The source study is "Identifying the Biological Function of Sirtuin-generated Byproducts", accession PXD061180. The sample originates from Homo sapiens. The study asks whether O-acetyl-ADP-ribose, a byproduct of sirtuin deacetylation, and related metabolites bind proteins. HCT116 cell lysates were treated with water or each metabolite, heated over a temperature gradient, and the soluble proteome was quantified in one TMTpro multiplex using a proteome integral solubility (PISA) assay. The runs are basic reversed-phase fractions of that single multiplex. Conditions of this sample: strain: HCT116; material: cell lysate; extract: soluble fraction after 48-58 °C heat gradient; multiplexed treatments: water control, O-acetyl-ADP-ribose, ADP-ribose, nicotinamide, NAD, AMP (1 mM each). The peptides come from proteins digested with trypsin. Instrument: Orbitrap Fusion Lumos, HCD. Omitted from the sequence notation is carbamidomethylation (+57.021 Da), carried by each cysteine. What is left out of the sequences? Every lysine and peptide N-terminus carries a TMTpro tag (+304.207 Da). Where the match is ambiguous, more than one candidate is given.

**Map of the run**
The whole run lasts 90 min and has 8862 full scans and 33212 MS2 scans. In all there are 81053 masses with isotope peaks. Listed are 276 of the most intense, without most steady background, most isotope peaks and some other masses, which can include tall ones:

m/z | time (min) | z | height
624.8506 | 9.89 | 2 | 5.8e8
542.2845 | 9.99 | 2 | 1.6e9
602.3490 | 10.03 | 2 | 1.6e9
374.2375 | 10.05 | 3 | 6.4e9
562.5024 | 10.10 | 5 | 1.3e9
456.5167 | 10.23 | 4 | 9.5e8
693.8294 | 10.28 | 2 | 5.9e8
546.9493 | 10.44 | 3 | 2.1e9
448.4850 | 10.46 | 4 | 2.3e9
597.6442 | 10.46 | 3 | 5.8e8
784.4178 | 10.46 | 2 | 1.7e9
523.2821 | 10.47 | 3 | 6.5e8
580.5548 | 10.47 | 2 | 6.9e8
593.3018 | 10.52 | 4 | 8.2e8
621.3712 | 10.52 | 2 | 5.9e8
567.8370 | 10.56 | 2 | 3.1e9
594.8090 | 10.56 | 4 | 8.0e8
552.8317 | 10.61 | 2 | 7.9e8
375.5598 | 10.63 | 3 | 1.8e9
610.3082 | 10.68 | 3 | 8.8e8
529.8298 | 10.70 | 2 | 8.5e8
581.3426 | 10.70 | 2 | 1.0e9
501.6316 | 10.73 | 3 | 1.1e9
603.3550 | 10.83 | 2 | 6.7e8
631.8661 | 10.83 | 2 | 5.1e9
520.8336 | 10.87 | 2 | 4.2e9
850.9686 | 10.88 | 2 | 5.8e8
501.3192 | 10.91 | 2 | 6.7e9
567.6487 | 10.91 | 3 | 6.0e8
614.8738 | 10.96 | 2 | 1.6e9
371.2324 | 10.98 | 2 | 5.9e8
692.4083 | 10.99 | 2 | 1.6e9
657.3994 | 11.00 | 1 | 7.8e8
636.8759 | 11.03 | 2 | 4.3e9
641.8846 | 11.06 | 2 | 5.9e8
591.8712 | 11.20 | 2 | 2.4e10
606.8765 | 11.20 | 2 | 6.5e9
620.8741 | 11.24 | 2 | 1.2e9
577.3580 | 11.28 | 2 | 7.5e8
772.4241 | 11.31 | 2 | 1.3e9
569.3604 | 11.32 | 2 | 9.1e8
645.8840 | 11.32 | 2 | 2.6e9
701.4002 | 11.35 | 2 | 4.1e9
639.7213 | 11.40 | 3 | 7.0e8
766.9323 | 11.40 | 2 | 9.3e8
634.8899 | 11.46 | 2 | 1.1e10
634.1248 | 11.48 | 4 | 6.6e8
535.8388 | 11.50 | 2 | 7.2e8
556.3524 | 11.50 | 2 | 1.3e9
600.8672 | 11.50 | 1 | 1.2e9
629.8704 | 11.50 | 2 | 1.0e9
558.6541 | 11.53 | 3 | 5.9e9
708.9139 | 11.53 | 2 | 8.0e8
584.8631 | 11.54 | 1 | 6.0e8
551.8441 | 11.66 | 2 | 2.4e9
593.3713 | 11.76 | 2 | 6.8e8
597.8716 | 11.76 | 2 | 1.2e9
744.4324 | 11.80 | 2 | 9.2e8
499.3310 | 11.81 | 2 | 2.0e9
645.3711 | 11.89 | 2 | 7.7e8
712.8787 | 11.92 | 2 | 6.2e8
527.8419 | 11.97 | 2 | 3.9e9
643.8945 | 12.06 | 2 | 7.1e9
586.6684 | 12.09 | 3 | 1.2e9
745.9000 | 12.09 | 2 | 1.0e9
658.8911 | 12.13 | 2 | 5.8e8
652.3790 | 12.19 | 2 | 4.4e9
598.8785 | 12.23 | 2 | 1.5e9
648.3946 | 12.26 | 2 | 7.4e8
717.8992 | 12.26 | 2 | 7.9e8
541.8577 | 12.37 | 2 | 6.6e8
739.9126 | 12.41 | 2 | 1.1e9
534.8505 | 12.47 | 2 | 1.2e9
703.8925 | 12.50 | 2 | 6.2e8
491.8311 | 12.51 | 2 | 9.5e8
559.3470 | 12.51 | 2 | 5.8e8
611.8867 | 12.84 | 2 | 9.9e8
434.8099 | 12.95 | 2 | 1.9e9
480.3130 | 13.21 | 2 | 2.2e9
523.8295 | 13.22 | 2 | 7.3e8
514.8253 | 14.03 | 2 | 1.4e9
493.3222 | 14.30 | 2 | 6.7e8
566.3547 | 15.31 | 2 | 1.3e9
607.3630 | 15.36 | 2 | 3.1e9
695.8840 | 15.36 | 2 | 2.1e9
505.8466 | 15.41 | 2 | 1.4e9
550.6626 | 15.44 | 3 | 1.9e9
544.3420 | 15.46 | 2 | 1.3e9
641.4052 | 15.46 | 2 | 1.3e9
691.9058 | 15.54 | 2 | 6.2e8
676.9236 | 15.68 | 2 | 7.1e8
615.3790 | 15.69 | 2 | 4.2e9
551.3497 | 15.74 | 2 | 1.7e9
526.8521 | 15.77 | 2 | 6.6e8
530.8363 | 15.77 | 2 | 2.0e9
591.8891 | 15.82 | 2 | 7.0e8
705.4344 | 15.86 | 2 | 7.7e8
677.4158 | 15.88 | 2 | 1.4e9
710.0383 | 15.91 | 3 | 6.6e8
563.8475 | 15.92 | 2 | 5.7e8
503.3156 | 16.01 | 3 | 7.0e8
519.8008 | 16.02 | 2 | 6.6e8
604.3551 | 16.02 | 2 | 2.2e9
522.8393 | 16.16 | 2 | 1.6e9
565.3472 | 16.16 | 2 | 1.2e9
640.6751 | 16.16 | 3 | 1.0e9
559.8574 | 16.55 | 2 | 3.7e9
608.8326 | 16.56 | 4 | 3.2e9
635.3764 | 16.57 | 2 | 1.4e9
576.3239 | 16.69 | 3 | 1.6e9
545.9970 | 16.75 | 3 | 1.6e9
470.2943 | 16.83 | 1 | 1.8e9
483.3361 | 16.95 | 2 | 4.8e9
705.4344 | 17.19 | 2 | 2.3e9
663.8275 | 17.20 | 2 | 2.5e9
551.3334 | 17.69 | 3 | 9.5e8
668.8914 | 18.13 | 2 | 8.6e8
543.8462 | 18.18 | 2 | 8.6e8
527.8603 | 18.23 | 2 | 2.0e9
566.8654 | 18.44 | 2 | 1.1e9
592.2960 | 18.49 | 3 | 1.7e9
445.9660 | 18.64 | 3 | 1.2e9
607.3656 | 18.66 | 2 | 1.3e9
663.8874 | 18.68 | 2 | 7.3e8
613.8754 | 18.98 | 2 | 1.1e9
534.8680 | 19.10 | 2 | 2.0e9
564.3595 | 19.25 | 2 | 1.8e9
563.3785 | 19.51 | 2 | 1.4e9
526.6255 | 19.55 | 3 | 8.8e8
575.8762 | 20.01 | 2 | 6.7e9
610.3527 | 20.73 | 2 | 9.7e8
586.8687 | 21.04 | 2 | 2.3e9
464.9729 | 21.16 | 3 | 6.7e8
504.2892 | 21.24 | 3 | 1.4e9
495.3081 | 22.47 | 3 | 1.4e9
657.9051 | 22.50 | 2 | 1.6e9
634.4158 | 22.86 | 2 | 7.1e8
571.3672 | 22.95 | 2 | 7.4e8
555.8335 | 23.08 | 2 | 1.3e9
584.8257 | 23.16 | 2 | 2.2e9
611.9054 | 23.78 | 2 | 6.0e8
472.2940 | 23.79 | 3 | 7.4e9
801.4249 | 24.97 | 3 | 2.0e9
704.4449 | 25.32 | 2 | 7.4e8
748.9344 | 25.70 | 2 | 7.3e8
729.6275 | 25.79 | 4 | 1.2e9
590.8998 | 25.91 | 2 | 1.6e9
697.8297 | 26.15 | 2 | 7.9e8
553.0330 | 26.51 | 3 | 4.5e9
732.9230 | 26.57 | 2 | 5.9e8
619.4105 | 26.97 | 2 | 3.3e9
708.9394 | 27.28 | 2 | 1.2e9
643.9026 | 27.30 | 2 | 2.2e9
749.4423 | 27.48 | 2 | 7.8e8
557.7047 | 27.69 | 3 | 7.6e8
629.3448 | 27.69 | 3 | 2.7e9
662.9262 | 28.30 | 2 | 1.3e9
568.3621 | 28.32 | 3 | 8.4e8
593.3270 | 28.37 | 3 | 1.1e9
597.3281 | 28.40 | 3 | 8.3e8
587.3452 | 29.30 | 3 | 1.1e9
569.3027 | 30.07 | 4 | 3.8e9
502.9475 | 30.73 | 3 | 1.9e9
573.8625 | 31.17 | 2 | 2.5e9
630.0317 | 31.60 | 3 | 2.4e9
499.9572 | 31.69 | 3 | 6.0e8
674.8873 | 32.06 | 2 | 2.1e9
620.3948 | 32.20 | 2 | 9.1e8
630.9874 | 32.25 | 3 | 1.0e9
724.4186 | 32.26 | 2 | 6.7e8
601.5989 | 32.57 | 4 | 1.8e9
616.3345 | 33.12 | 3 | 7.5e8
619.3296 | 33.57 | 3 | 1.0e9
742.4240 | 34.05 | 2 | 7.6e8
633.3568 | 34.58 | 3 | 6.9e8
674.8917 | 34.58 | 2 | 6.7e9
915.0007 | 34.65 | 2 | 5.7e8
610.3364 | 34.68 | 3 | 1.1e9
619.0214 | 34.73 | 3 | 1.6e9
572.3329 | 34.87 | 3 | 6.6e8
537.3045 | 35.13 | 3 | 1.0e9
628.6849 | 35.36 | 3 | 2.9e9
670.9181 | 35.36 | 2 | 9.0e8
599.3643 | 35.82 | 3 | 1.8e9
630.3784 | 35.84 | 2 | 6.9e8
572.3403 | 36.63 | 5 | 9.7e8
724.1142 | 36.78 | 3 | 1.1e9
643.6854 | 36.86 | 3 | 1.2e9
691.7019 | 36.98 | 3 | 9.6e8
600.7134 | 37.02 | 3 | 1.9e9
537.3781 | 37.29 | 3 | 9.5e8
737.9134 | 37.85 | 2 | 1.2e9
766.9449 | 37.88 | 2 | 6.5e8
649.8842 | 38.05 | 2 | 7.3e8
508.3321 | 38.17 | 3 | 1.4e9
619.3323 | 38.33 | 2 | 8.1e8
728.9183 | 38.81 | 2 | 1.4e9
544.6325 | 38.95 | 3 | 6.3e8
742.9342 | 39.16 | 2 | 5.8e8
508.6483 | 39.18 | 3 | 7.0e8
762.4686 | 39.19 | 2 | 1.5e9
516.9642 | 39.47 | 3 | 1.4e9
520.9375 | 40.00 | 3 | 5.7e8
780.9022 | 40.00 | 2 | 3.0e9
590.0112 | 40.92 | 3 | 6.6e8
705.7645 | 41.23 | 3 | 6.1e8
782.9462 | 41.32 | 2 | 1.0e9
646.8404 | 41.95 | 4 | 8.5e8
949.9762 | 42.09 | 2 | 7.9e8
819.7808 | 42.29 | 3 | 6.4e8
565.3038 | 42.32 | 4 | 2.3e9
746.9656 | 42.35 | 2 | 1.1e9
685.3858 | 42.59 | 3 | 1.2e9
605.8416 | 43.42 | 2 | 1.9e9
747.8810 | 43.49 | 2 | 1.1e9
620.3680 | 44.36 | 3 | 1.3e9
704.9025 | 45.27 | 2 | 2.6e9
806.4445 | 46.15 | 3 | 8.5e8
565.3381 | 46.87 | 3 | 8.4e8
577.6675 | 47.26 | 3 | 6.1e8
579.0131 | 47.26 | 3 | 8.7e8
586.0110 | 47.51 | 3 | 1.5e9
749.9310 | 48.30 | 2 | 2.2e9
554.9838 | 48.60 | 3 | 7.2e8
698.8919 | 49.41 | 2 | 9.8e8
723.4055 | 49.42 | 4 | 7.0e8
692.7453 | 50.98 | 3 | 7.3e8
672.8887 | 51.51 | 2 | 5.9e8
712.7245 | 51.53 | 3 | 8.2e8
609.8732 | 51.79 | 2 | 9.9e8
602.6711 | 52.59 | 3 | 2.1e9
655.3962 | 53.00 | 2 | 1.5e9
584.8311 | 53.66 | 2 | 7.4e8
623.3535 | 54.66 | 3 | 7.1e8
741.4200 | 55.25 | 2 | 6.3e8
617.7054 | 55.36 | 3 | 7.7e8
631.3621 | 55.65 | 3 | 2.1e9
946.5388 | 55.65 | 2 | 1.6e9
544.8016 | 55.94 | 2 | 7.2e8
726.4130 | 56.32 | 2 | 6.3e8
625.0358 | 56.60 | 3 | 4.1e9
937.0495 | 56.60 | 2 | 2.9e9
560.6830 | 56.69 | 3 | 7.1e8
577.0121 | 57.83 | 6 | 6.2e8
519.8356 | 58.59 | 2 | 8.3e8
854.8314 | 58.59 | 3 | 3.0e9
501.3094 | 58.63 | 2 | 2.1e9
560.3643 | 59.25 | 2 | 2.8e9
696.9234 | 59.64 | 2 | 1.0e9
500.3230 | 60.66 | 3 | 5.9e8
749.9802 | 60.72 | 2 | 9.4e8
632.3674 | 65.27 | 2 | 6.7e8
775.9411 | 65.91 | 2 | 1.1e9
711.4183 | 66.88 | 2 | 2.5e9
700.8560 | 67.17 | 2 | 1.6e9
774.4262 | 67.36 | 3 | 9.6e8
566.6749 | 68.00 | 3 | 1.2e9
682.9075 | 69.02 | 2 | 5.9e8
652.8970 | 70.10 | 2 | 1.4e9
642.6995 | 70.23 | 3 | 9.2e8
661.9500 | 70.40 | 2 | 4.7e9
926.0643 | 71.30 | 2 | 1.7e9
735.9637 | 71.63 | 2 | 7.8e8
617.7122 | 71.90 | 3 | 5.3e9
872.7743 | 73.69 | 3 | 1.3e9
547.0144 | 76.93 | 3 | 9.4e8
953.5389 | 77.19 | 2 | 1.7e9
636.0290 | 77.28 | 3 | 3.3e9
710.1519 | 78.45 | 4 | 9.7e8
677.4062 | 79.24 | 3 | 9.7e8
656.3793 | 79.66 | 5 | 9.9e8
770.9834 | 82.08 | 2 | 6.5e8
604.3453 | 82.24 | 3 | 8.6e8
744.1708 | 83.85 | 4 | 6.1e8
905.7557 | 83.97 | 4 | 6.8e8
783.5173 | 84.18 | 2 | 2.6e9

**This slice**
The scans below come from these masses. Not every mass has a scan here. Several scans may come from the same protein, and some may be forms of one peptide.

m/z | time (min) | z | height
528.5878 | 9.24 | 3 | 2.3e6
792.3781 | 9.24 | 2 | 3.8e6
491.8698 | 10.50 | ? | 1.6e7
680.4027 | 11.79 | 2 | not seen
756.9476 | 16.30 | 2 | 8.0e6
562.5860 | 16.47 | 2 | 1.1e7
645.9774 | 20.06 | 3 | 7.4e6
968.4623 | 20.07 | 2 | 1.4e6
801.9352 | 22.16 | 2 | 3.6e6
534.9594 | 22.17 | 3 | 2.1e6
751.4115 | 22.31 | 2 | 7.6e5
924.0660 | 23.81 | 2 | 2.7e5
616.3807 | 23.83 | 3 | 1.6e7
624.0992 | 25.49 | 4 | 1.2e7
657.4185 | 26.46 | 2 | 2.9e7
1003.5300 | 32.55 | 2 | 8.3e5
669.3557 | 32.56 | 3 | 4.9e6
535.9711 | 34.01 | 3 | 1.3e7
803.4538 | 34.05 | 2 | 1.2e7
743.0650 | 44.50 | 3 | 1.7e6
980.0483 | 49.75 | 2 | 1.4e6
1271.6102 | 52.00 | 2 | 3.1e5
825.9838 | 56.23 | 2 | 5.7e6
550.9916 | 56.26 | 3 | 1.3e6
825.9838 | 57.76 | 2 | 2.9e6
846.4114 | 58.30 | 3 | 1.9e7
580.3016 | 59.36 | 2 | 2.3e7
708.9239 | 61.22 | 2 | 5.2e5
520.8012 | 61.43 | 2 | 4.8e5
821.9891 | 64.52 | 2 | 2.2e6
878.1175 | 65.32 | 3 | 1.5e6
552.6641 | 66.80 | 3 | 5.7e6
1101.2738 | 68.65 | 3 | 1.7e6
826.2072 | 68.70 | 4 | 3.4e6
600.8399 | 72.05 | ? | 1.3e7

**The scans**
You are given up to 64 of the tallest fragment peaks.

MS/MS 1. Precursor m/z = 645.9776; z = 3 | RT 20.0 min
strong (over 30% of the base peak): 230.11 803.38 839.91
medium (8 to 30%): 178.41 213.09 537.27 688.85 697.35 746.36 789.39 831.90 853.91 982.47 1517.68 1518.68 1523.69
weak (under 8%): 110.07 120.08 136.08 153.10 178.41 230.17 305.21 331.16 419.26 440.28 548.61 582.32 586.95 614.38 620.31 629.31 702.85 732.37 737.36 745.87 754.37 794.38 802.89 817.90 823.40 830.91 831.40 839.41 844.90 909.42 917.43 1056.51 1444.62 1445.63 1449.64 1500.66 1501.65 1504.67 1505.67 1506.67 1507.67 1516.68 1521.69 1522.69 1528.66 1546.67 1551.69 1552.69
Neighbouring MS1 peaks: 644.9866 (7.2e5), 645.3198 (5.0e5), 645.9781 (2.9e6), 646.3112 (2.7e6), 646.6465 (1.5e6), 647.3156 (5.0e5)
Peak labels:
230.11 → y(2)
331.16 → y(3)
1517.68 → y(13)
419.26 → b(2)
582.32 → b(3)
697.35 → b(4)
754.37 → b(5)
917.43 → b(6)
537.27 → b(7) 2+
629.31 → b(9) 2+
702.85 → b(10) 2+
746.36 → b(11) 2+
803.38 → b(12) 2+
853.91 → b(13) 2+
213.09 → y(2)-NH3
1056.51 → b(7)-NH3
620.31 → b(9)-H2O 2+
737.36 → b(11)-H2O 2+
794.38 → b(12)-H2O 2+
844.90 → b(13)-H2O 2+
120.08 → immonium F
136.08 → immonium Y
305.21 → tag ion
1518.68 → y(13) 13C
Putative IDs:
* GGYDGYRPSFSNTPN: confident

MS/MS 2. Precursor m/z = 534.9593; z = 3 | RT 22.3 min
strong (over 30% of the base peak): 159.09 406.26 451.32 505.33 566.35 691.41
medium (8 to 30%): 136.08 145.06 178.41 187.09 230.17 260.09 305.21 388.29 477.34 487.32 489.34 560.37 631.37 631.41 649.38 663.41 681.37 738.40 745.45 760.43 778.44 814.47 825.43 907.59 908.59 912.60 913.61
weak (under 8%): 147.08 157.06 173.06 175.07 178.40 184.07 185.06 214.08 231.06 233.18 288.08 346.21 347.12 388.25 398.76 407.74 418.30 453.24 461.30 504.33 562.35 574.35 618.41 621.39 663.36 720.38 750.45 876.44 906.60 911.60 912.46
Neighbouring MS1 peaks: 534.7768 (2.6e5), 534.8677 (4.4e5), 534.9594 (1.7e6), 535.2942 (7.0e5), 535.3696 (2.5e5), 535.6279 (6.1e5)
Peak labels:
451.32 → y(1)
566.35 → y(2)
681.37 → y(3)
738.40 → y(4)
825.43 → y(5)
912.46 → y(6)
406.26 → b(1)
505.33 → b(2)
691.41 → b(3)
778.44 → b(4)
663.36 → y(3)-H2O
720.38 → y(4)-H2O
487.32 → b(2)-H2O
760.43 → b(4)-H2O
477.34 → a(2)
663.41 → a(3)
750.45 → a(4)
145.06 → int SG
147.08 → int SS-CO
157.06 → int SS-H2O
173.06 → int GD
175.07 → int SS
231.06 → int DD
260.09 → int SGD
288.08 → int GDD
347.12 → int SSGD
159.09 → immonium W
305.21 → tag ion
Putative IDs:
* TVWSSGDDK: confident

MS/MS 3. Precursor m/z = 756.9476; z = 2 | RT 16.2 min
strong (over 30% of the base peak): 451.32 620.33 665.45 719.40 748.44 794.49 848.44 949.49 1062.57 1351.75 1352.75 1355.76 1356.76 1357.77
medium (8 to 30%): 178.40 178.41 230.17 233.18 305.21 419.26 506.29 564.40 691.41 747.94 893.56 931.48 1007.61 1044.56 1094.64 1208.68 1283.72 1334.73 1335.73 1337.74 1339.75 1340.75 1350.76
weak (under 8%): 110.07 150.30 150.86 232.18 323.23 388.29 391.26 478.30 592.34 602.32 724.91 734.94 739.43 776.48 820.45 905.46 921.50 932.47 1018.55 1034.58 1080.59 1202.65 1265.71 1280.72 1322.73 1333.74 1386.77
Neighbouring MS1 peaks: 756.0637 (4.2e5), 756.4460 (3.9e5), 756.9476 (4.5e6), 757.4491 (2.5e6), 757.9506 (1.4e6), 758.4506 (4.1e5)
Peak labels:
451.32 → y(1)
564.40 → y(2)
665.45 → y(3)
794.49 → y(4)
893.56 → y(5)
1007.61 → y(6)
1094.64 → y(7)
419.26 → b(1)
506.29 → b(2)
620.33 → b(3)
719.40 → b(4)
848.44 → b(5)
949.49 → b(6)
1062.57 → b(7)
776.48 → y(4)-H2O
602.32 → b(3)-H2O
931.48 → b(6)-H2O
932.47 → b(6)-NH3
1044.56 → b(7)-H2O
391.26 → a(1)
478.30 → a(2)
592.34 → a(3)
691.41 → a(4)
820.45 → a(5)
921.50 → a(6)
1034.58 → a(7)
747.94 → precursor-H2O 2+
748.44 → precursor-NH3 2+
305.21 → tag ion
Putative IDs:
* NSNVETLK: confident

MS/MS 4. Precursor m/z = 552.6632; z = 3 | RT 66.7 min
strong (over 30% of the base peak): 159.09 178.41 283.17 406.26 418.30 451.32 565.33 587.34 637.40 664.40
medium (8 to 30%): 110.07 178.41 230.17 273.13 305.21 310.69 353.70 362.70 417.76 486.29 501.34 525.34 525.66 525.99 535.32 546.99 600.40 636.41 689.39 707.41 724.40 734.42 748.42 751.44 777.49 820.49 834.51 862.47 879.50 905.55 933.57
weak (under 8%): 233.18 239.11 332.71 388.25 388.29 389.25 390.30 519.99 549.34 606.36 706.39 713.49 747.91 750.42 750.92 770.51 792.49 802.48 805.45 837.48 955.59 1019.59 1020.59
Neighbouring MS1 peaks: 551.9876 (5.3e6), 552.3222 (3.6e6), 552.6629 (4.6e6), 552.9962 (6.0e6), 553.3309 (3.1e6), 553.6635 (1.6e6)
Peak labels:
451.32 → y(1)
637.40 → y(2)
751.44 → y(3)
879.50 → y(5)
418.30 → b(1)
565.33 → b(2)
664.40 → b(3)
777.49 → b(4)
834.51 → b(5)
905.55 → b(6)
1019.59 → b(7)
310.69 → y(2)-NH3 2+
734.42 → y(3)-NH3
805.45 → y(4)-NH3
862.47 → y(5)-NH3
501.34 → b(2)-CH4SO
600.40 → b(3)-CH4SO
713.49 → b(4)-CH4SO
770.51 → b(5)-CH4SO
955.59 → b(7)-CH4SO
390.30 → a(1)
636.41 → a(3)
546.99 → precursor-NH3 3+
159.09 → immonium W
305.21 → tag ion
1020.59 → b(7) 13C
Putative IDs:
* IM[+15.9949]VLGANWK: confident

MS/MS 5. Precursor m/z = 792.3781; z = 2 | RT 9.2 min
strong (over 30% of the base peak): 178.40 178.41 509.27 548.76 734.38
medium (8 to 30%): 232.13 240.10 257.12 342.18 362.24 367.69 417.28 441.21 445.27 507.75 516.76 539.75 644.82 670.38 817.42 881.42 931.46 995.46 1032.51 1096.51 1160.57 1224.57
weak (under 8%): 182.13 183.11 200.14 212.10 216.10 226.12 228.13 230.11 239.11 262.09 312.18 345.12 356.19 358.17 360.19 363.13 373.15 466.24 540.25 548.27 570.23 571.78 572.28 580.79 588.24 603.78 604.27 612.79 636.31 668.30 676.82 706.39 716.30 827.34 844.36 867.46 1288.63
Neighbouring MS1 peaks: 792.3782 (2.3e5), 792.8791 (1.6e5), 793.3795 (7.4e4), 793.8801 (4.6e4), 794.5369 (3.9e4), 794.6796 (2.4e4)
Peak labels:
232.13 → y(2)
360.19 → y(3)
362.24 → b(1)
509.27 → b(2)
734.38 → b(4)
881.42 → b(5)
995.46 → b(6)
1096.51 → b(7)
1224.57 → b(8)
342.18 → y(3)-H2O
445.27 → b(2)-CH4SO
670.38 → b(4)-CH4SO
817.42 → b(5)-CH4SO
931.46 → b(6)-CH4SO
1032.51 → b(7)-CH4SO
1160.57 → b(8)-CH4SO
1288.63 → b(9)-CH4SO
706.39 → a(4)
345.12 → int M[+15.9949]NT-H2O
356.19 → int QQV
358.17 → int TQQ
363.13 → int M[+15.9949]NT
373.15 → int M[+15.9949]PQ
588.24 → int PQM[+15.9949]NT
716.30 → int PQM[+15.9949]NTQ
Putative IDs:
* GM[+15.9949]PQM[+15.9949]NTQQVN: confident

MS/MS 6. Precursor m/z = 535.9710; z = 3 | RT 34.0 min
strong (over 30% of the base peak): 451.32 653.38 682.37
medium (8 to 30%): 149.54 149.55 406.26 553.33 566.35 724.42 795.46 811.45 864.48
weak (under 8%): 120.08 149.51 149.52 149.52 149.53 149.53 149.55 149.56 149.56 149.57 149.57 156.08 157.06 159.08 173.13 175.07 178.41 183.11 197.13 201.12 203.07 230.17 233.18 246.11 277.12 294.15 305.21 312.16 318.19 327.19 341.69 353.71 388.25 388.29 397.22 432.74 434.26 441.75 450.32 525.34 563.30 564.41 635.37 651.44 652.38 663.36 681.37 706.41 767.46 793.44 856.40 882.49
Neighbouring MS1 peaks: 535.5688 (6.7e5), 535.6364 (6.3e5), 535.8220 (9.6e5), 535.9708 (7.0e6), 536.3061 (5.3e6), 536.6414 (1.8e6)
Peak labels:
451.32 → y(1)
566.35 → y(2)
653.38 → y(3)
327.19 → y(3) 2+
724.42 → y(4)
811.45 → y(5)
406.26 → b(1)
553.33 → b(2)
682.37 → b(3)
795.46 → b(4)
882.49 → b(5)
635.37 → y(3)-H2O
318.19 → y(3)-H2O 2+
706.41 → y(4)-H2O
353.71 → y(4)-H2O 2+
793.44 → y(5)-H2O
397.22 → y(5)-H2O 2+
864.48 → b(5)-H2O
525.34 → a(2)
767.46 → a(4)
159.08 → int SA
173.13 → int IS-CO
175.07 → int SD-CO
183.11 → int IS-H2O
201.12 → int IS
203.07 → int SD
246.11 → int SAS
277.12 → int FE
120.08 → immonium F
305.21 → tag ion
Putative IDs:
* TFEISASDK: confident

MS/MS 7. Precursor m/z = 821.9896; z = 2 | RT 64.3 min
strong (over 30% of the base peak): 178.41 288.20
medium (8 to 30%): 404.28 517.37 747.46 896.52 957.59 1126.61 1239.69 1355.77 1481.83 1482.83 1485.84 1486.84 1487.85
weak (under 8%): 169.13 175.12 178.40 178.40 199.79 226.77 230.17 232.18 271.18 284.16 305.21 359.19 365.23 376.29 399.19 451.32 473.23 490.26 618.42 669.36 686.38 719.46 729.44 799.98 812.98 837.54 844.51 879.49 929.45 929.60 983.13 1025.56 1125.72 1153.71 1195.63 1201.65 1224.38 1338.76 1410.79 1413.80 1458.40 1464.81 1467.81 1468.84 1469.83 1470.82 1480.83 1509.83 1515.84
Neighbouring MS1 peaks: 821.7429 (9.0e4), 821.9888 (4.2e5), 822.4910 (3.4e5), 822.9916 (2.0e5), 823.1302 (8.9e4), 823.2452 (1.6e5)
Peak labels:
175.12 → y(1)
288.20 → y(2)
490.26 → y(4)
686.38 → y(6)
896.52 → y(8)
1025.56 → y(9)
1126.61 → y(10)
1239.69 → y(11)
404.28 → b(1)
517.37 → b(2)
618.42 → b(3)
747.46 → b(4)
844.51 → b(5)
957.59 → b(6)
1153.71 → b(8)
1355.77 → b(10)
271.18 → y(2)-NH3
473.23 → y(4)-NH3
669.36 → y(6)-NH3
879.49 → y(8)-NH3
729.44 → b(4)-H2O
376.29 → a(1)
719.46 → a(4)
929.60 → a(6)
1125.72 → a(8)
812.98 → precursor-H2O 2+
284.16 → int PVS
399.19 → int PVSD
305.21 → tag ion
Putative IDs:
* VITEPIPVSDLR: confident

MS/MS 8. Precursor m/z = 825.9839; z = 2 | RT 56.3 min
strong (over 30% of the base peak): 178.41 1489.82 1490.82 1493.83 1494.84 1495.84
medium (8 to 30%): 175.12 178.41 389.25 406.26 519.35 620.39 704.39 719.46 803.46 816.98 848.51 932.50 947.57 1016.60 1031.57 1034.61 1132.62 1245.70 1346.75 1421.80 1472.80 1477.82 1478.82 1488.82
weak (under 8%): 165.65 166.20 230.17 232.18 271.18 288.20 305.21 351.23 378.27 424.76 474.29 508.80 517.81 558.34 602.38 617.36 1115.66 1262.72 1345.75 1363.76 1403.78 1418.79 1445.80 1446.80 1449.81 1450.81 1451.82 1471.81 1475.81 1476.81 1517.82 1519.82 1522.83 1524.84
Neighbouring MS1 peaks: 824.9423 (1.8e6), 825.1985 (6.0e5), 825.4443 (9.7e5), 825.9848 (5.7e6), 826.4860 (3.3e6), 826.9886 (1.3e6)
Peak labels:
175.12 → y(1)
288.20 → y(2)
389.25 → y(3)
617.36 → y(5)
704.39 → y(6)
803.46 → y(7)
932.50 → y(8)
1031.57 → y(9)
1132.62 → y(10)
1245.70 → y(11)
406.26 → b(1)
519.35 → b(2)
620.39 → b(3)
719.46 → b(4)
848.51 → b(5)
947.57 → b(6)
1034.61 → b(7)
1262.72 → b(9)
1363.76 → b(10)
271.18 → y(2)-NH3
602.38 → b(3)-H2O
1016.60 → b(7)-H2O
1115.66 → b(8)-H2O
1345.75 → b(10)-H2O
378.27 → a(1)
816.98 → precursor-H2O 2+
305.21 → tag ion
Putative IDs:
* TLTVEVSVETIR: confident

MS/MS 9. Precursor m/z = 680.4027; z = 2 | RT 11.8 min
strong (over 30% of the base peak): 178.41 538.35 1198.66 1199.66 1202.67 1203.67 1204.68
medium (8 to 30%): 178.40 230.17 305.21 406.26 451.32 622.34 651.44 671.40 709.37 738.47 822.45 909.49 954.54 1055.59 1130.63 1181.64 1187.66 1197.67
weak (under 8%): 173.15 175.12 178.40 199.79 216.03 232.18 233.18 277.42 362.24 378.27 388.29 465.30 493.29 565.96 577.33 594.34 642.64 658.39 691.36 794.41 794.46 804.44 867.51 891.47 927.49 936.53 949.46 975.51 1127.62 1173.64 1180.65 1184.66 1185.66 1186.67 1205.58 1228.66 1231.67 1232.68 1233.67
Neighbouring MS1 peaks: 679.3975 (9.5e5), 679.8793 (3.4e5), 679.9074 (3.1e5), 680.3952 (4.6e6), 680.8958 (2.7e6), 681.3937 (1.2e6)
Peak labels:
451.32 → y(1)
538.35 → y(2)
651.44 → y(3)
738.47 → y(4)
867.51 → y(5)
954.54 → y(6)
406.26 → b(1)
493.29 → b(2)
622.34 → b(3)
709.37 → b(4)
822.45 → b(5)
909.49 → b(6)
936.53 → y(6)-H2O
691.36 → b(4)-H2O
804.44 → b(5)-H2O
891.47 → b(6)-H2O
378.27 → a(1)
465.30 → a(2)
594.34 → a(3)
794.46 → a(5)
671.40 → precursor-H2O 2+
305.21 → tag ion
Putative IDs:
* TSESLSK: confident

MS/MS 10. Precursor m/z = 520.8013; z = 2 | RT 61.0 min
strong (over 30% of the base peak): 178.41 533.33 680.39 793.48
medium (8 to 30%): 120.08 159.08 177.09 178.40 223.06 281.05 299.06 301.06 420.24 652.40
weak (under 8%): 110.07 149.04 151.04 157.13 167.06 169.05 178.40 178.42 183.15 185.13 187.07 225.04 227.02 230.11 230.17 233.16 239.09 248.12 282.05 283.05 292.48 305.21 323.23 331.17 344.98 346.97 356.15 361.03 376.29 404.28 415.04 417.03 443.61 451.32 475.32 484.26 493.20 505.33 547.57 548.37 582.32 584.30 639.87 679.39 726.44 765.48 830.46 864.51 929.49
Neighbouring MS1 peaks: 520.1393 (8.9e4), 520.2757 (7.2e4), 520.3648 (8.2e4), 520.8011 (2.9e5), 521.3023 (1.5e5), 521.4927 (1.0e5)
Peak labels:
177.09 → y(2)
248.12 → y(3)
420.24 → b(1)
533.33 → b(2)
680.39 → b(3)
793.48 → b(4)
864.51 → b(5)
159.08 → y(2)-H2O
230.11 → y(3)-H2O
505.33 → a(2)
652.40 → a(3)
765.48 → a(4)
157.13 → int LA-CO
185.13 → int LA
120.08 → immonium F
305.21 → tag ion
Putative IDs:
* DIFLASA: probable

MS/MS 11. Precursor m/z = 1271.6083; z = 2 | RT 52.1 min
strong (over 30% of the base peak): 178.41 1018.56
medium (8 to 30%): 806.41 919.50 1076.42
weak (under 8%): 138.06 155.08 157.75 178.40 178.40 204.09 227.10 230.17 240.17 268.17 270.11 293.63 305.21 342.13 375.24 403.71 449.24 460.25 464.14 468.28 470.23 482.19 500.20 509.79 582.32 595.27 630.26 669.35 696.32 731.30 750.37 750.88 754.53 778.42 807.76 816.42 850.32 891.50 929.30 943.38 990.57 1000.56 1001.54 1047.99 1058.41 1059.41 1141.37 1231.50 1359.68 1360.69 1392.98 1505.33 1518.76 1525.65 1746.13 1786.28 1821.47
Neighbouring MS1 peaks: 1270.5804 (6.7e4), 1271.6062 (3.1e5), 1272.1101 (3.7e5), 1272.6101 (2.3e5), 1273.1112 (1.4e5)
Peak labels:
449.24 → y(4)
468.28 → b(1)
582.32 → b(2)
669.35 → b(3)
806.41 → b(4)
919.50 → b(5)
1018.56 → b(6)
1359.68 → b(9)
1000.56 → b(6)-H2O
1001.54 → b(6)-NH3
750.37 → b(11)-H2O 2+
778.42 → a(4)
891.50 → a(5)
990.57 → a(6)
268.17 → int PGI
270.11 → int DPG
342.13 → int PED
464.14 → int TCSD
500.20 → int PEDGT
305.21 → tag ion
750.88 → b(11)-H2O 2+ 13C
1360.69 → b(9) 13C
Putative IDs:
* YNSHLVPEDGTLTCSDPGIY: probable

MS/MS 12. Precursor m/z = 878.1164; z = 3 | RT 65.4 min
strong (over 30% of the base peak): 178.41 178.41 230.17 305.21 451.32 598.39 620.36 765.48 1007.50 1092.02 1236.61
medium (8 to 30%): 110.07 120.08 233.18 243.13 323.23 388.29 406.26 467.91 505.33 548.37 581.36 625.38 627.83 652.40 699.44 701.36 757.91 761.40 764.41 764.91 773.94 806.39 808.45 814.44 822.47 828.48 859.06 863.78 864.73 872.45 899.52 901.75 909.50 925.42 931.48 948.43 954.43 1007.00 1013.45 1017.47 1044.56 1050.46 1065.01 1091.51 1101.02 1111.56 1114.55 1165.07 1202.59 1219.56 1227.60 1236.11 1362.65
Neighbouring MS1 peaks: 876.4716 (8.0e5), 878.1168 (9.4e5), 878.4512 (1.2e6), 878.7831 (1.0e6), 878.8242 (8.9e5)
Peak labels:
451.32 → y(1)
931.48 → y(6)
1044.56 → y(7)
761.40 → y(11) 2+
1007.00 → y(15) 2+
406.26 → b(1)
505.33 → b(2)
620.36 → b(3)
1111.56 → b(7)
872.45 → precursor-NH3 3+
120.08 → immonium F
305.21 → tag ion
Putative IDs:
* TVDFTQDSNYLLTGGQDK, carrying a sodium ion in place of a proton (+21.982 Da) at an undetermined site: possible

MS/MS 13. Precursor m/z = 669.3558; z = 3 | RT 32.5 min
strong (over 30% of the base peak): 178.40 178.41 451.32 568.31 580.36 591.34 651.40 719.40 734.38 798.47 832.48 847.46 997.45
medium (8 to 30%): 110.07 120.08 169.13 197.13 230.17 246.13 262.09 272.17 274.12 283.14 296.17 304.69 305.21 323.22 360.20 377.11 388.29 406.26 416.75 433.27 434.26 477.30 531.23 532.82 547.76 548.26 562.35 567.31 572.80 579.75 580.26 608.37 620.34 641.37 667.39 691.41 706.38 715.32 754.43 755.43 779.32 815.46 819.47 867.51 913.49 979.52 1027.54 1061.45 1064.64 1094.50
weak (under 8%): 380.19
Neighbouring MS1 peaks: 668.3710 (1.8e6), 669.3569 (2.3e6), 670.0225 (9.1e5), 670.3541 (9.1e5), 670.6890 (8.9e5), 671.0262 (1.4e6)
Peak labels:
451.32 → y(1)
580.36 → y(2)
651.40 → y(3)
798.47 → y(4)
913.49 → y(5)
1027.54 → y(6)
406.26 → b(1)
477.30 → b(2)
591.34 → b(3)
719.40 → b(4)
832.48 → b(5)
979.52 → b(6)
562.35 → y(2)-H2O
815.46 → b(5)-NH3
691.41 → a(4)
377.11 → int M[+15.9949]ND
120.08 → immonium F
305.21 → tag ion
Putative IDs:
* TANQLM[+15.9949]NDFAEK: confident

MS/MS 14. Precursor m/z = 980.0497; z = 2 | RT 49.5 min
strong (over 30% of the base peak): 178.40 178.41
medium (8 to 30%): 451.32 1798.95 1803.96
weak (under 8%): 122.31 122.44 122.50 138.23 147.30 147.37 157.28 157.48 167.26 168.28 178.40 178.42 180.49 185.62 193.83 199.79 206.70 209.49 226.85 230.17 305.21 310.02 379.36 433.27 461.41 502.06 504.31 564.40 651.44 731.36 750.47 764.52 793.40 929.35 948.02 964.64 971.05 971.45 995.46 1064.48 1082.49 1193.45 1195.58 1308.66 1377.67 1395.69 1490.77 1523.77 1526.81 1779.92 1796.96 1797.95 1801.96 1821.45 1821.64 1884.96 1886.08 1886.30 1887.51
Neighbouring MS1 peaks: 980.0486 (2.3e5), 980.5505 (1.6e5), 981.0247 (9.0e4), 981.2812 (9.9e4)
Peak labels:
451.32 → y(1)
564.40 → y(2)
651.44 → y(3)
764.52 → y(4)
964.64 → y(6)
1526.81 → y(12)
433.27 → b(1)
504.31 → b(2)
793.40 → b(5)
995.46 → b(7)
1082.49 → b(8)
1195.58 → b(9)
1308.66 → b(10)
1395.69 → b(11)
1064.48 → b(8)-H2O
1377.67 → b(11)-H2O
1490.77 → b(12)-H2O
971.05 → precursor-H2O 2+
305.21 → tag ion
Putative IDs:
* QASSDSDSILSLK: confident

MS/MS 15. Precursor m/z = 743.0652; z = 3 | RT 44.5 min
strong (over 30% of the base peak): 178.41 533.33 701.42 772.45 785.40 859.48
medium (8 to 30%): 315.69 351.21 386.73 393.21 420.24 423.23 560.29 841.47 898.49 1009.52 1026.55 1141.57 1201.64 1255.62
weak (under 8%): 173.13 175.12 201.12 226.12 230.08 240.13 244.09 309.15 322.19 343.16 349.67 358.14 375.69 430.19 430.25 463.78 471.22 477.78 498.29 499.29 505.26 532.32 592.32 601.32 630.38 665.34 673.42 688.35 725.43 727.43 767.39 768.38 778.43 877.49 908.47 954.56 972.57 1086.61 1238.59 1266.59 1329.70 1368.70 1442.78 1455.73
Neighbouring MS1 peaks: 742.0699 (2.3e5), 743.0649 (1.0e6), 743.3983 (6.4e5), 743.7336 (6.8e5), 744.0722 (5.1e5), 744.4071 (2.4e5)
Peak labels:
175.12 → y(1)
322.19 → y(2)
423.23 → y(3)
560.29 → y(4)
688.35 → y(5)
785.40 → y(6)
393.21 → y(6) 2+
898.49 → y(7)
1026.55 → y(8)
1141.57 → y(9)
1255.62 → y(10)
1368.70 → y(11)
1455.73 → y(12)
420.24 → b(1)
533.33 → b(2)
630.38 → b(3)
701.42 → b(4)
772.45 → b(5)
859.48 → b(6)
972.57 → b(7)
1086.61 → b(8)
1201.64 → b(9)
1329.70 → b(10)
1442.78 → b(11)
767.39 → y(6)-H2O
768.38 → y(6)-NH3
1009.52 → y(8)-NH3
505.26 → y(8)-NH3 2+
1238.59 → y(10)-NH3
841.47 → b(6)-H2O
954.56 → b(7)-H2O
673.42 → a(4)
173.13 → int SL-CO
201.12 → int SL
226.12 → int PQ
230.08 → int ND
240.13 → int PAA
244.09 → int DQ
343.16 → int LND
358.14 → int NDQ
430.19 → int SLND
471.22 → int LNDQ
Putative IDs:
* DLPAASLNDQLPQHTFR: confident

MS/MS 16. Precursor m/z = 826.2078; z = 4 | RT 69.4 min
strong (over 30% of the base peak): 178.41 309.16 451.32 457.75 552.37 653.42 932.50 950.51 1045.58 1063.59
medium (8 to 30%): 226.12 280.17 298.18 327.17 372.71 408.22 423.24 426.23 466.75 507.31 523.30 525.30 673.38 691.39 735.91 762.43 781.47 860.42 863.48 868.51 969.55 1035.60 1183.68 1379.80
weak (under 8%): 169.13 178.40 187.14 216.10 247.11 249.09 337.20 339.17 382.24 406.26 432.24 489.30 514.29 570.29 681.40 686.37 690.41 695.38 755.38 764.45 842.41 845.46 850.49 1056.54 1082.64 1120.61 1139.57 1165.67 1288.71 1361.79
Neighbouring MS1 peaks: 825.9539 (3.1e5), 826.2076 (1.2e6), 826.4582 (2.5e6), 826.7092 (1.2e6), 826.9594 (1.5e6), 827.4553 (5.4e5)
Peak labels:
451.32 → y(1)
552.37 → y(2)
653.42 → y(3)
781.47 → y(4)
868.51 → y(5)
969.55 → y(6)
1082.64 → y(7)
1183.68 → y(8)
1379.80 → y(10)
690.41 → y(10) 2+
406.26 → b(1)
507.31 → b(2)
691.39 → b(4)
762.43 → b(5)
863.48 → b(6)
950.51 → b(7)
1063.59 → b(8)
1288.71 → b(10)
764.45 → y(4)-NH3
382.24 → y(4)-H2O 2+
850.49 → y(5)-H2O
1165.67 → y(8)-H2O
1361.79 → y(10)-H2O
681.40 → y(10)-H2O 2+
489.30 → b(2)-H2O
673.38 → b(4)-H2O
845.46 → b(6)-H2O
932.50 → b(7)-H2O
1045.58 → b(8)-H2O
1035.60 → a(8)
216.10 → int SQ
226.12 → int PQ
247.11 → int VM[+15.9949]
249.09 → int M[+15.9949]T
280.17 → int SLP-H2O
298.18 → int SLP
309.16 → int PQT-H2O
327.17 → int PQT
426.23 → int SLPQ
525.30 → int PQTVV
Putative IDs:
* TTPSATSLPQTVVM[+15.9949]TSPVTLTSQTTK: confident

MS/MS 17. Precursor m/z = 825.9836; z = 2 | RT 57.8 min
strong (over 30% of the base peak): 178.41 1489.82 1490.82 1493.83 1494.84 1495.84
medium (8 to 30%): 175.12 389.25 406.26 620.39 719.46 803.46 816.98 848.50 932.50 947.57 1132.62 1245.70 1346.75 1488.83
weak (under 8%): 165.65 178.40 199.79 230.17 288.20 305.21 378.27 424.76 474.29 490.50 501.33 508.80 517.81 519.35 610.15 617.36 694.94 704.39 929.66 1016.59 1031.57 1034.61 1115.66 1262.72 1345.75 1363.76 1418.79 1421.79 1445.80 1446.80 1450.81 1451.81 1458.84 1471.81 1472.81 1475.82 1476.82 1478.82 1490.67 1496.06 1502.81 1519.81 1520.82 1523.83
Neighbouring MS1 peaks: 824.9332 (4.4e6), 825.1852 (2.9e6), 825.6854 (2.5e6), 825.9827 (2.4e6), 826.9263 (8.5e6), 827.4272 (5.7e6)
The same precursor as scan 8, but 2 min later. Recurring here: scan 8's y(3), y(5), y(6), y(7), y(8), y(9), y(10) and y(11).
Peak labels:
175.12 → y(1)
288.20 → y(2)
389.25 → y(3)
617.36 → y(5)
704.39 → y(6)
803.46 → y(7)
932.50 → y(8)
1031.57 → y(9)
1132.62 → y(10)
1245.70 → y(11)
406.26 → b(1)
519.35 → b(2)
620.39 → b(3)
719.46 → b(4)
848.50 → b(5)
947.57 → b(6)
1034.61 → b(7)
1262.72 → b(9)
1363.76 → b(10)
501.33 → b(2)-H2O
1016.59 → b(7)-H2O
1115.66 → b(8)-H2O
1345.75 → b(10)-H2O
1458.84 → b(11)-H2O
378.27 → a(1)
816.98 → precursor-H2O 2+
305.21 → tag ion
Putative IDs:
* TLTVEVSVETIR: confident

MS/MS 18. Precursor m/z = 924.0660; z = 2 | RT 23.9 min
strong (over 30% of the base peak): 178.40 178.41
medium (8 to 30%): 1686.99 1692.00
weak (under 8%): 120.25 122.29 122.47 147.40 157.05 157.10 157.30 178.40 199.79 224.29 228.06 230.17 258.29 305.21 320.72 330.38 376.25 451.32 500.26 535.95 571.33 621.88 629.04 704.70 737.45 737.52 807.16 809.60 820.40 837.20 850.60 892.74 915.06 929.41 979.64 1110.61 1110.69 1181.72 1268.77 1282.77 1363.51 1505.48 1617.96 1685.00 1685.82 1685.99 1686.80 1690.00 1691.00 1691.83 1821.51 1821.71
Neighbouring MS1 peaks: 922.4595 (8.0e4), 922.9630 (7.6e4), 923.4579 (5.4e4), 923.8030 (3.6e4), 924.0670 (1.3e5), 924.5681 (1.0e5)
Peak labels:
451.32 → y(1)
737.45 → y(4)
1110.61 → y(7)
737.52 → b(1)
850.60 → b(2)
979.64 → b(3)
1110.69 → b(4)
1181.72 → b(5)
1282.77 → b(6)
915.06 → precursor-H2O 2+
305.21 → tag ion
Putative IDs:
* KLEMATNK: probable

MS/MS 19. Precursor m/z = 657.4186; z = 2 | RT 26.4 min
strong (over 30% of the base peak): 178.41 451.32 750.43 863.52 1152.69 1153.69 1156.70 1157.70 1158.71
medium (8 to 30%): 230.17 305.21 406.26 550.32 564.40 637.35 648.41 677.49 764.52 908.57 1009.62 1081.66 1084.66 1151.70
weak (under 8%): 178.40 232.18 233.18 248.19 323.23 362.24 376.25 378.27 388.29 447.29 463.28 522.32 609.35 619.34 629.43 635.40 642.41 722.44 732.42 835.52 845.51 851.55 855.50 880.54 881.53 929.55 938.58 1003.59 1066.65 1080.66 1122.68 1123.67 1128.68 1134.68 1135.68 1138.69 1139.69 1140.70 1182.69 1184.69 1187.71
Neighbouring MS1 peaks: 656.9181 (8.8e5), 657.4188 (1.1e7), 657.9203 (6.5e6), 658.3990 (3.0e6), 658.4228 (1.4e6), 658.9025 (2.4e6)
Peak labels:
451.32 → y(1)
564.40 → y(2)
677.49 → y(3)
764.52 → y(4)
851.55 → y(5)
908.57 → y(6)
406.26 → b(1)
463.28 → b(2)
550.32 → b(3)
637.35 → b(4)
750.43 → b(5)
863.52 → b(6)
619.34 → b(4)-H2O
732.42 → b(5)-H2O
845.51 → b(6)-H2O
378.27 → a(1)
522.32 → a(3)
609.35 → a(4)
722.44 → a(5)
835.52 → a(6)
648.41 → precursor-H2O 2+
305.21 → tag ion
Putative IDs:
* TGSSLLK: confident

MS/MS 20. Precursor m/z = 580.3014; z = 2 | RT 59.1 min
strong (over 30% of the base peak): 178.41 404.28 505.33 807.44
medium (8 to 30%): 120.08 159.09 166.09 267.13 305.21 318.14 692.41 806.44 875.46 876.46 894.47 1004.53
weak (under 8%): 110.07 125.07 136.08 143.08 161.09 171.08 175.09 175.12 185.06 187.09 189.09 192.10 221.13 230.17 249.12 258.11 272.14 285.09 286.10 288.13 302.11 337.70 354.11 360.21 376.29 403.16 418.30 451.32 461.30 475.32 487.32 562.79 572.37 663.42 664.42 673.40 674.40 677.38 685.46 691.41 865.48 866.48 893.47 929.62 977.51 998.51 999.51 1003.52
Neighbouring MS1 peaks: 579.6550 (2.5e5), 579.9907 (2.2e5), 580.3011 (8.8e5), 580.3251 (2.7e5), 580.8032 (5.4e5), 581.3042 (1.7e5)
Peak labels:
166.09 → y(1)
267.13 → y(2)
404.28 → b(1)
505.33 → b(2)
691.41 → b(3)
806.44 → b(4)
893.47 → b(5)
249.12 → y(2)-H2O
487.32 → b(2)-H2O
673.40 → b(3)-H2O
875.46 → b(5)-H2O
376.29 → a(1)
663.42 → a(3)
865.48 → a(5)
403.16 → int TWD
120.08 → immonium F
159.09 → immonium W
305.21 → tag ion
Putative IDs:
* VTWDSTF: confident

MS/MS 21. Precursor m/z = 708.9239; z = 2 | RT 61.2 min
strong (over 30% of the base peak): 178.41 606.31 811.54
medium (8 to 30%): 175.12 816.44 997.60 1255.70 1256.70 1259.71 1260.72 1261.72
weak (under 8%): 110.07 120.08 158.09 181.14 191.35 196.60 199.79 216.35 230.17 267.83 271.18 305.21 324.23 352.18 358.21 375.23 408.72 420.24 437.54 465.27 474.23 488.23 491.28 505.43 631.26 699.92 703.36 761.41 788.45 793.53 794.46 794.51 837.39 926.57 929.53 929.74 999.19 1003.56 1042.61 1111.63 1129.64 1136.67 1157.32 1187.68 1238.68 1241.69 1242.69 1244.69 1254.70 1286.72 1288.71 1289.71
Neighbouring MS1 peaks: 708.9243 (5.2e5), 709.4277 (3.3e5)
Peak labels:
175.12 → y(1)
375.23 → y(3)
811.54 → y(7)
926.57 → y(8)
997.60 → y(9)
420.24 → b(1)
491.28 → b(2)
606.31 → b(3)
703.36 → b(4)
816.44 → b(5)
929.53 → b(6)
1042.61 → b(7)
1129.64 → b(8)
158.09 → y(1)-NH3
271.18 → y(2)-NH3
358.21 → y(3)-NH3
793.53 → y(7)-H2O
794.51 → y(7)-NH3
1111.63 → b(8)-H2O
699.92 → precursor-H2O 2+
324.23 → int PIL
305.21 → tag ion
Putative IDs:
* DADPILISLR: confident

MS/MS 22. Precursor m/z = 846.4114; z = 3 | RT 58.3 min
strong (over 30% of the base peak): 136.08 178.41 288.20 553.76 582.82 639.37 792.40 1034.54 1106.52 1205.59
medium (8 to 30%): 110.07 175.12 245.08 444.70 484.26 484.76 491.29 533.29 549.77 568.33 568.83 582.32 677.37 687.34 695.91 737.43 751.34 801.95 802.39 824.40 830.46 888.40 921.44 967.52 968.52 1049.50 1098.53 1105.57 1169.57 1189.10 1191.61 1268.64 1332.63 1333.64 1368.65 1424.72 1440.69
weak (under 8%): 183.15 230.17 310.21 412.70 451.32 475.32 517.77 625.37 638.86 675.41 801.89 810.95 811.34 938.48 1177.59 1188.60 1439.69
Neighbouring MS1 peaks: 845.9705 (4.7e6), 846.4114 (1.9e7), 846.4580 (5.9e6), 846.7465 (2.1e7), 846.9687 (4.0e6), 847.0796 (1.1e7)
Peak labels:
175.12 → y(1)
288.20 → y(2)
751.34 → y(6)
888.40 → y(7)
444.70 → y(7) 2+
1098.53 → y(9)
549.77 → y(9) 2+
1169.57 → y(10)
1332.63 → y(11)
491.29 → b(1)
677.37 → b(2)
792.40 → b(3)
921.44 → b(4)
1049.50 → b(5)
1106.52 → b(6)
1205.59 → b(7)
1368.65 → b(8)
1439.69 → b(9)
687.34 → y(6)-CH4SO
824.40 → y(7)-CH4SO
412.70 → y(7)-CH4SO 2+
1034.54 → y(9)-CH4SO
517.77 → y(9)-CH4SO 2+
1105.57 → y(10)-CH4SO
1268.64 → y(11)-CH4SO
1424.72 → y(13)-CH4SO
1177.59 → a(7)
245.08 → int DE
110.07 → immonium H
136.08 → immonium Y
1333.64 → y(11) 13C
1440.69 → b(9) 13C
Putative IDs:
* WWDEQGVYAPLHSM[+15.9949]NDLR: confident

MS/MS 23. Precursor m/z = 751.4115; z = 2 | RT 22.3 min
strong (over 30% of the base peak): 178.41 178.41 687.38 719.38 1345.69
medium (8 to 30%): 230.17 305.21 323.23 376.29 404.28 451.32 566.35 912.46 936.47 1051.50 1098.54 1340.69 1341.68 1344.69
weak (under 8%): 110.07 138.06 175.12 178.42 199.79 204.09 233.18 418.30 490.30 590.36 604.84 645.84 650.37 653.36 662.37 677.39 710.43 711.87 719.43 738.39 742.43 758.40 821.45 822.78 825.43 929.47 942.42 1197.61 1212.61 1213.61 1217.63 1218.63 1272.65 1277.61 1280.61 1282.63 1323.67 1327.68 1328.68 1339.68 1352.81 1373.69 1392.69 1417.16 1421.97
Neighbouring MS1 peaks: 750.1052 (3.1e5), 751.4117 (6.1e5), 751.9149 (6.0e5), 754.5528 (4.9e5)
Compared with scan 2, this peptide measures about 101.05 Da lighter. The peaks in common include that scan's y(1), y(2), y(4), y(5) and y(6). Moved by the same mass: scan 2's b(2) to 404.28 (b(1) here), b(3) to 590.36 (b(2) here), b(4) to 677.39 (b(3) here).
Peak labels:
451.32 → y(1)
566.35 → y(2)
738.39 → y(4)
825.43 → y(5)
912.46 → y(6)
1098.54 → y(7)
404.28 → b(1)
590.36 → b(2)
677.39 → b(3)
821.45 → b(5)
936.47 → b(6)
1051.50 → b(7)
376.29 → a(1)
305.21 → tag ion
Putative IDs:
* VWSSGDDK: confident

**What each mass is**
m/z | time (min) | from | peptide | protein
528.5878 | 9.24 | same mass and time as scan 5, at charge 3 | GM[+15.9949]PQM[+15.9949]NTQQVN | CAPRIN1
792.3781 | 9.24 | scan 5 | GM[+15.9949]PQM[+15.9949]NTQQVN | CAPRIN1
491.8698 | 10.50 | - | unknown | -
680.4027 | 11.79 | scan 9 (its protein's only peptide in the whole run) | TSESLSK | TENT4B (or a close relative) (rests on one peptide)
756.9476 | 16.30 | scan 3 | NSNVETLK | RAD50
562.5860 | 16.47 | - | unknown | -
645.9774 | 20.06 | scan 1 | GGYDGYRPSFSNTPN | CAPRIN1
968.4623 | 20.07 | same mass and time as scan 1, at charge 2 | GGYDGYRPSFSNTPN | CAPRIN1
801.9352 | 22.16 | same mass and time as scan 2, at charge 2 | TVWSSGDDK | SPINT2
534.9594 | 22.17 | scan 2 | TVWSSGDDK | SPINT2
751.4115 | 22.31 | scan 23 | VWSSGDDK | SPINT2
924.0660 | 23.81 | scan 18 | KLEMATNK | SWAP70
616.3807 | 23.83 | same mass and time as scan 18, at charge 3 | KLEMATNK | SWAP70
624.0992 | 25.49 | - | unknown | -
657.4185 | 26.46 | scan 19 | TGSSLLK | WDHD1
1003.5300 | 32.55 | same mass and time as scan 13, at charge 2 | TANQLM[+15.9949]NDFAEK | RAD50
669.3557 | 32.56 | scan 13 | TANQLM[+15.9949]NDFAEK | RAD50
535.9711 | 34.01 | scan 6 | TFEISASDK | SWAP70
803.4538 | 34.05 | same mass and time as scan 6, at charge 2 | TFEISASDK | SWAP70
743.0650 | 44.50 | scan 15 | DLPAASLNDQLPQHTFR | RABGGTA
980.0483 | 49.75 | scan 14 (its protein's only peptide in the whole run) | QASSDSDSILSLK | APC (rests on one peptide)
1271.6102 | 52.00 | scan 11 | YNSHLVPEDGTLTCSDPGIY | SEC14L2
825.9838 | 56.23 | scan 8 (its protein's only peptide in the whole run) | TLTVEVSVETIR | BAG2 (rests on one peptide)
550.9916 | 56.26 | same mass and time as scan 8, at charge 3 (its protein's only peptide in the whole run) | TLTVEVSVETIR | BAG2 (rests on one peptide)
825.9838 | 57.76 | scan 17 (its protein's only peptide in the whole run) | TLTVEVSVETIR | BAG2 (rests on one peptide)
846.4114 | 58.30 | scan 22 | WWDEQGVYAPLHSM[+15.9949]NDLR | COQ3
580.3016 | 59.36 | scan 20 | VTWDSTF | CORO1B
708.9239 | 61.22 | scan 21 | DADPILISLR | CORO1B
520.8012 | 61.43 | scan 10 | DIFLASA | WDHD1
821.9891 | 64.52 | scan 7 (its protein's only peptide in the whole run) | VITEPIPVSDLR | PTPRJ (rests on one peptide)
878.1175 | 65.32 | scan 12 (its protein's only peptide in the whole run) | TVDFTQDSNYLLTGGQDK plus a sodium ion in place of a proton (+21.982 Da), site not determined (only a guess) | STRAP, if the peptide is right (rests on one peptide)
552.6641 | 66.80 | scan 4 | IM[+15.9949]VLGANWK | SEC14L2
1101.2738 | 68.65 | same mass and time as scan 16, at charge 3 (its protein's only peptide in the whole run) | TTPSATSLPQTVVM[+15.9949]TSPVTLTSQTTK | ATF1 (rests on one peptide)
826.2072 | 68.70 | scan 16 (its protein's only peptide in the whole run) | TTPSATSLPQTVVM[+15.9949]TSPVTLTSQTTK | ATF1 (rests on one peptide)
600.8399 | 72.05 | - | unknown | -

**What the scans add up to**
- Scans 1 and 5: 2 peptides of Caprin-1 (CAPRIN1, Q14444). These scans cover residues 634-648 and 699-709 of its 709 residues.
- Scans 2 and 23: 2 peptides of Kunitz-type protease inhibitor 2 (SPINT2, O43291). These scans cover residues 234-242 of its 252 residues.
- Scans 3 and 13: 2 peptides of DNA repair protein RAD50 (RAD50, Q92878). These scans cover residues 410-421 and 494-501 of its 1312 residues.
- Scans 4 and 11: 2 peptides of SEC14-like protein 2 (SEC14L2, O76054). These scans cover residues 217-225 and 342-361 of its 403 residues.
- Scans 6 and 18: 2 peptides of Switch-associated protein 70 (SWAP70, Q9UH65). These scans cover residues 283-291 and 523-530 of its 585 residues.
- Scans 10 and 19: 2 peptides of WD repeat and HMG-box DNA-binding protein 1 (WDHD1, O75717). These scans cover residues 148-154 and 391-397 of its 1129 residues.
- Scans 20 and 21: 2 peptides of Coronin-1B (CORO1B, Q9BR76). These scans cover residues 34-40 and 384-393 of its 489 residues.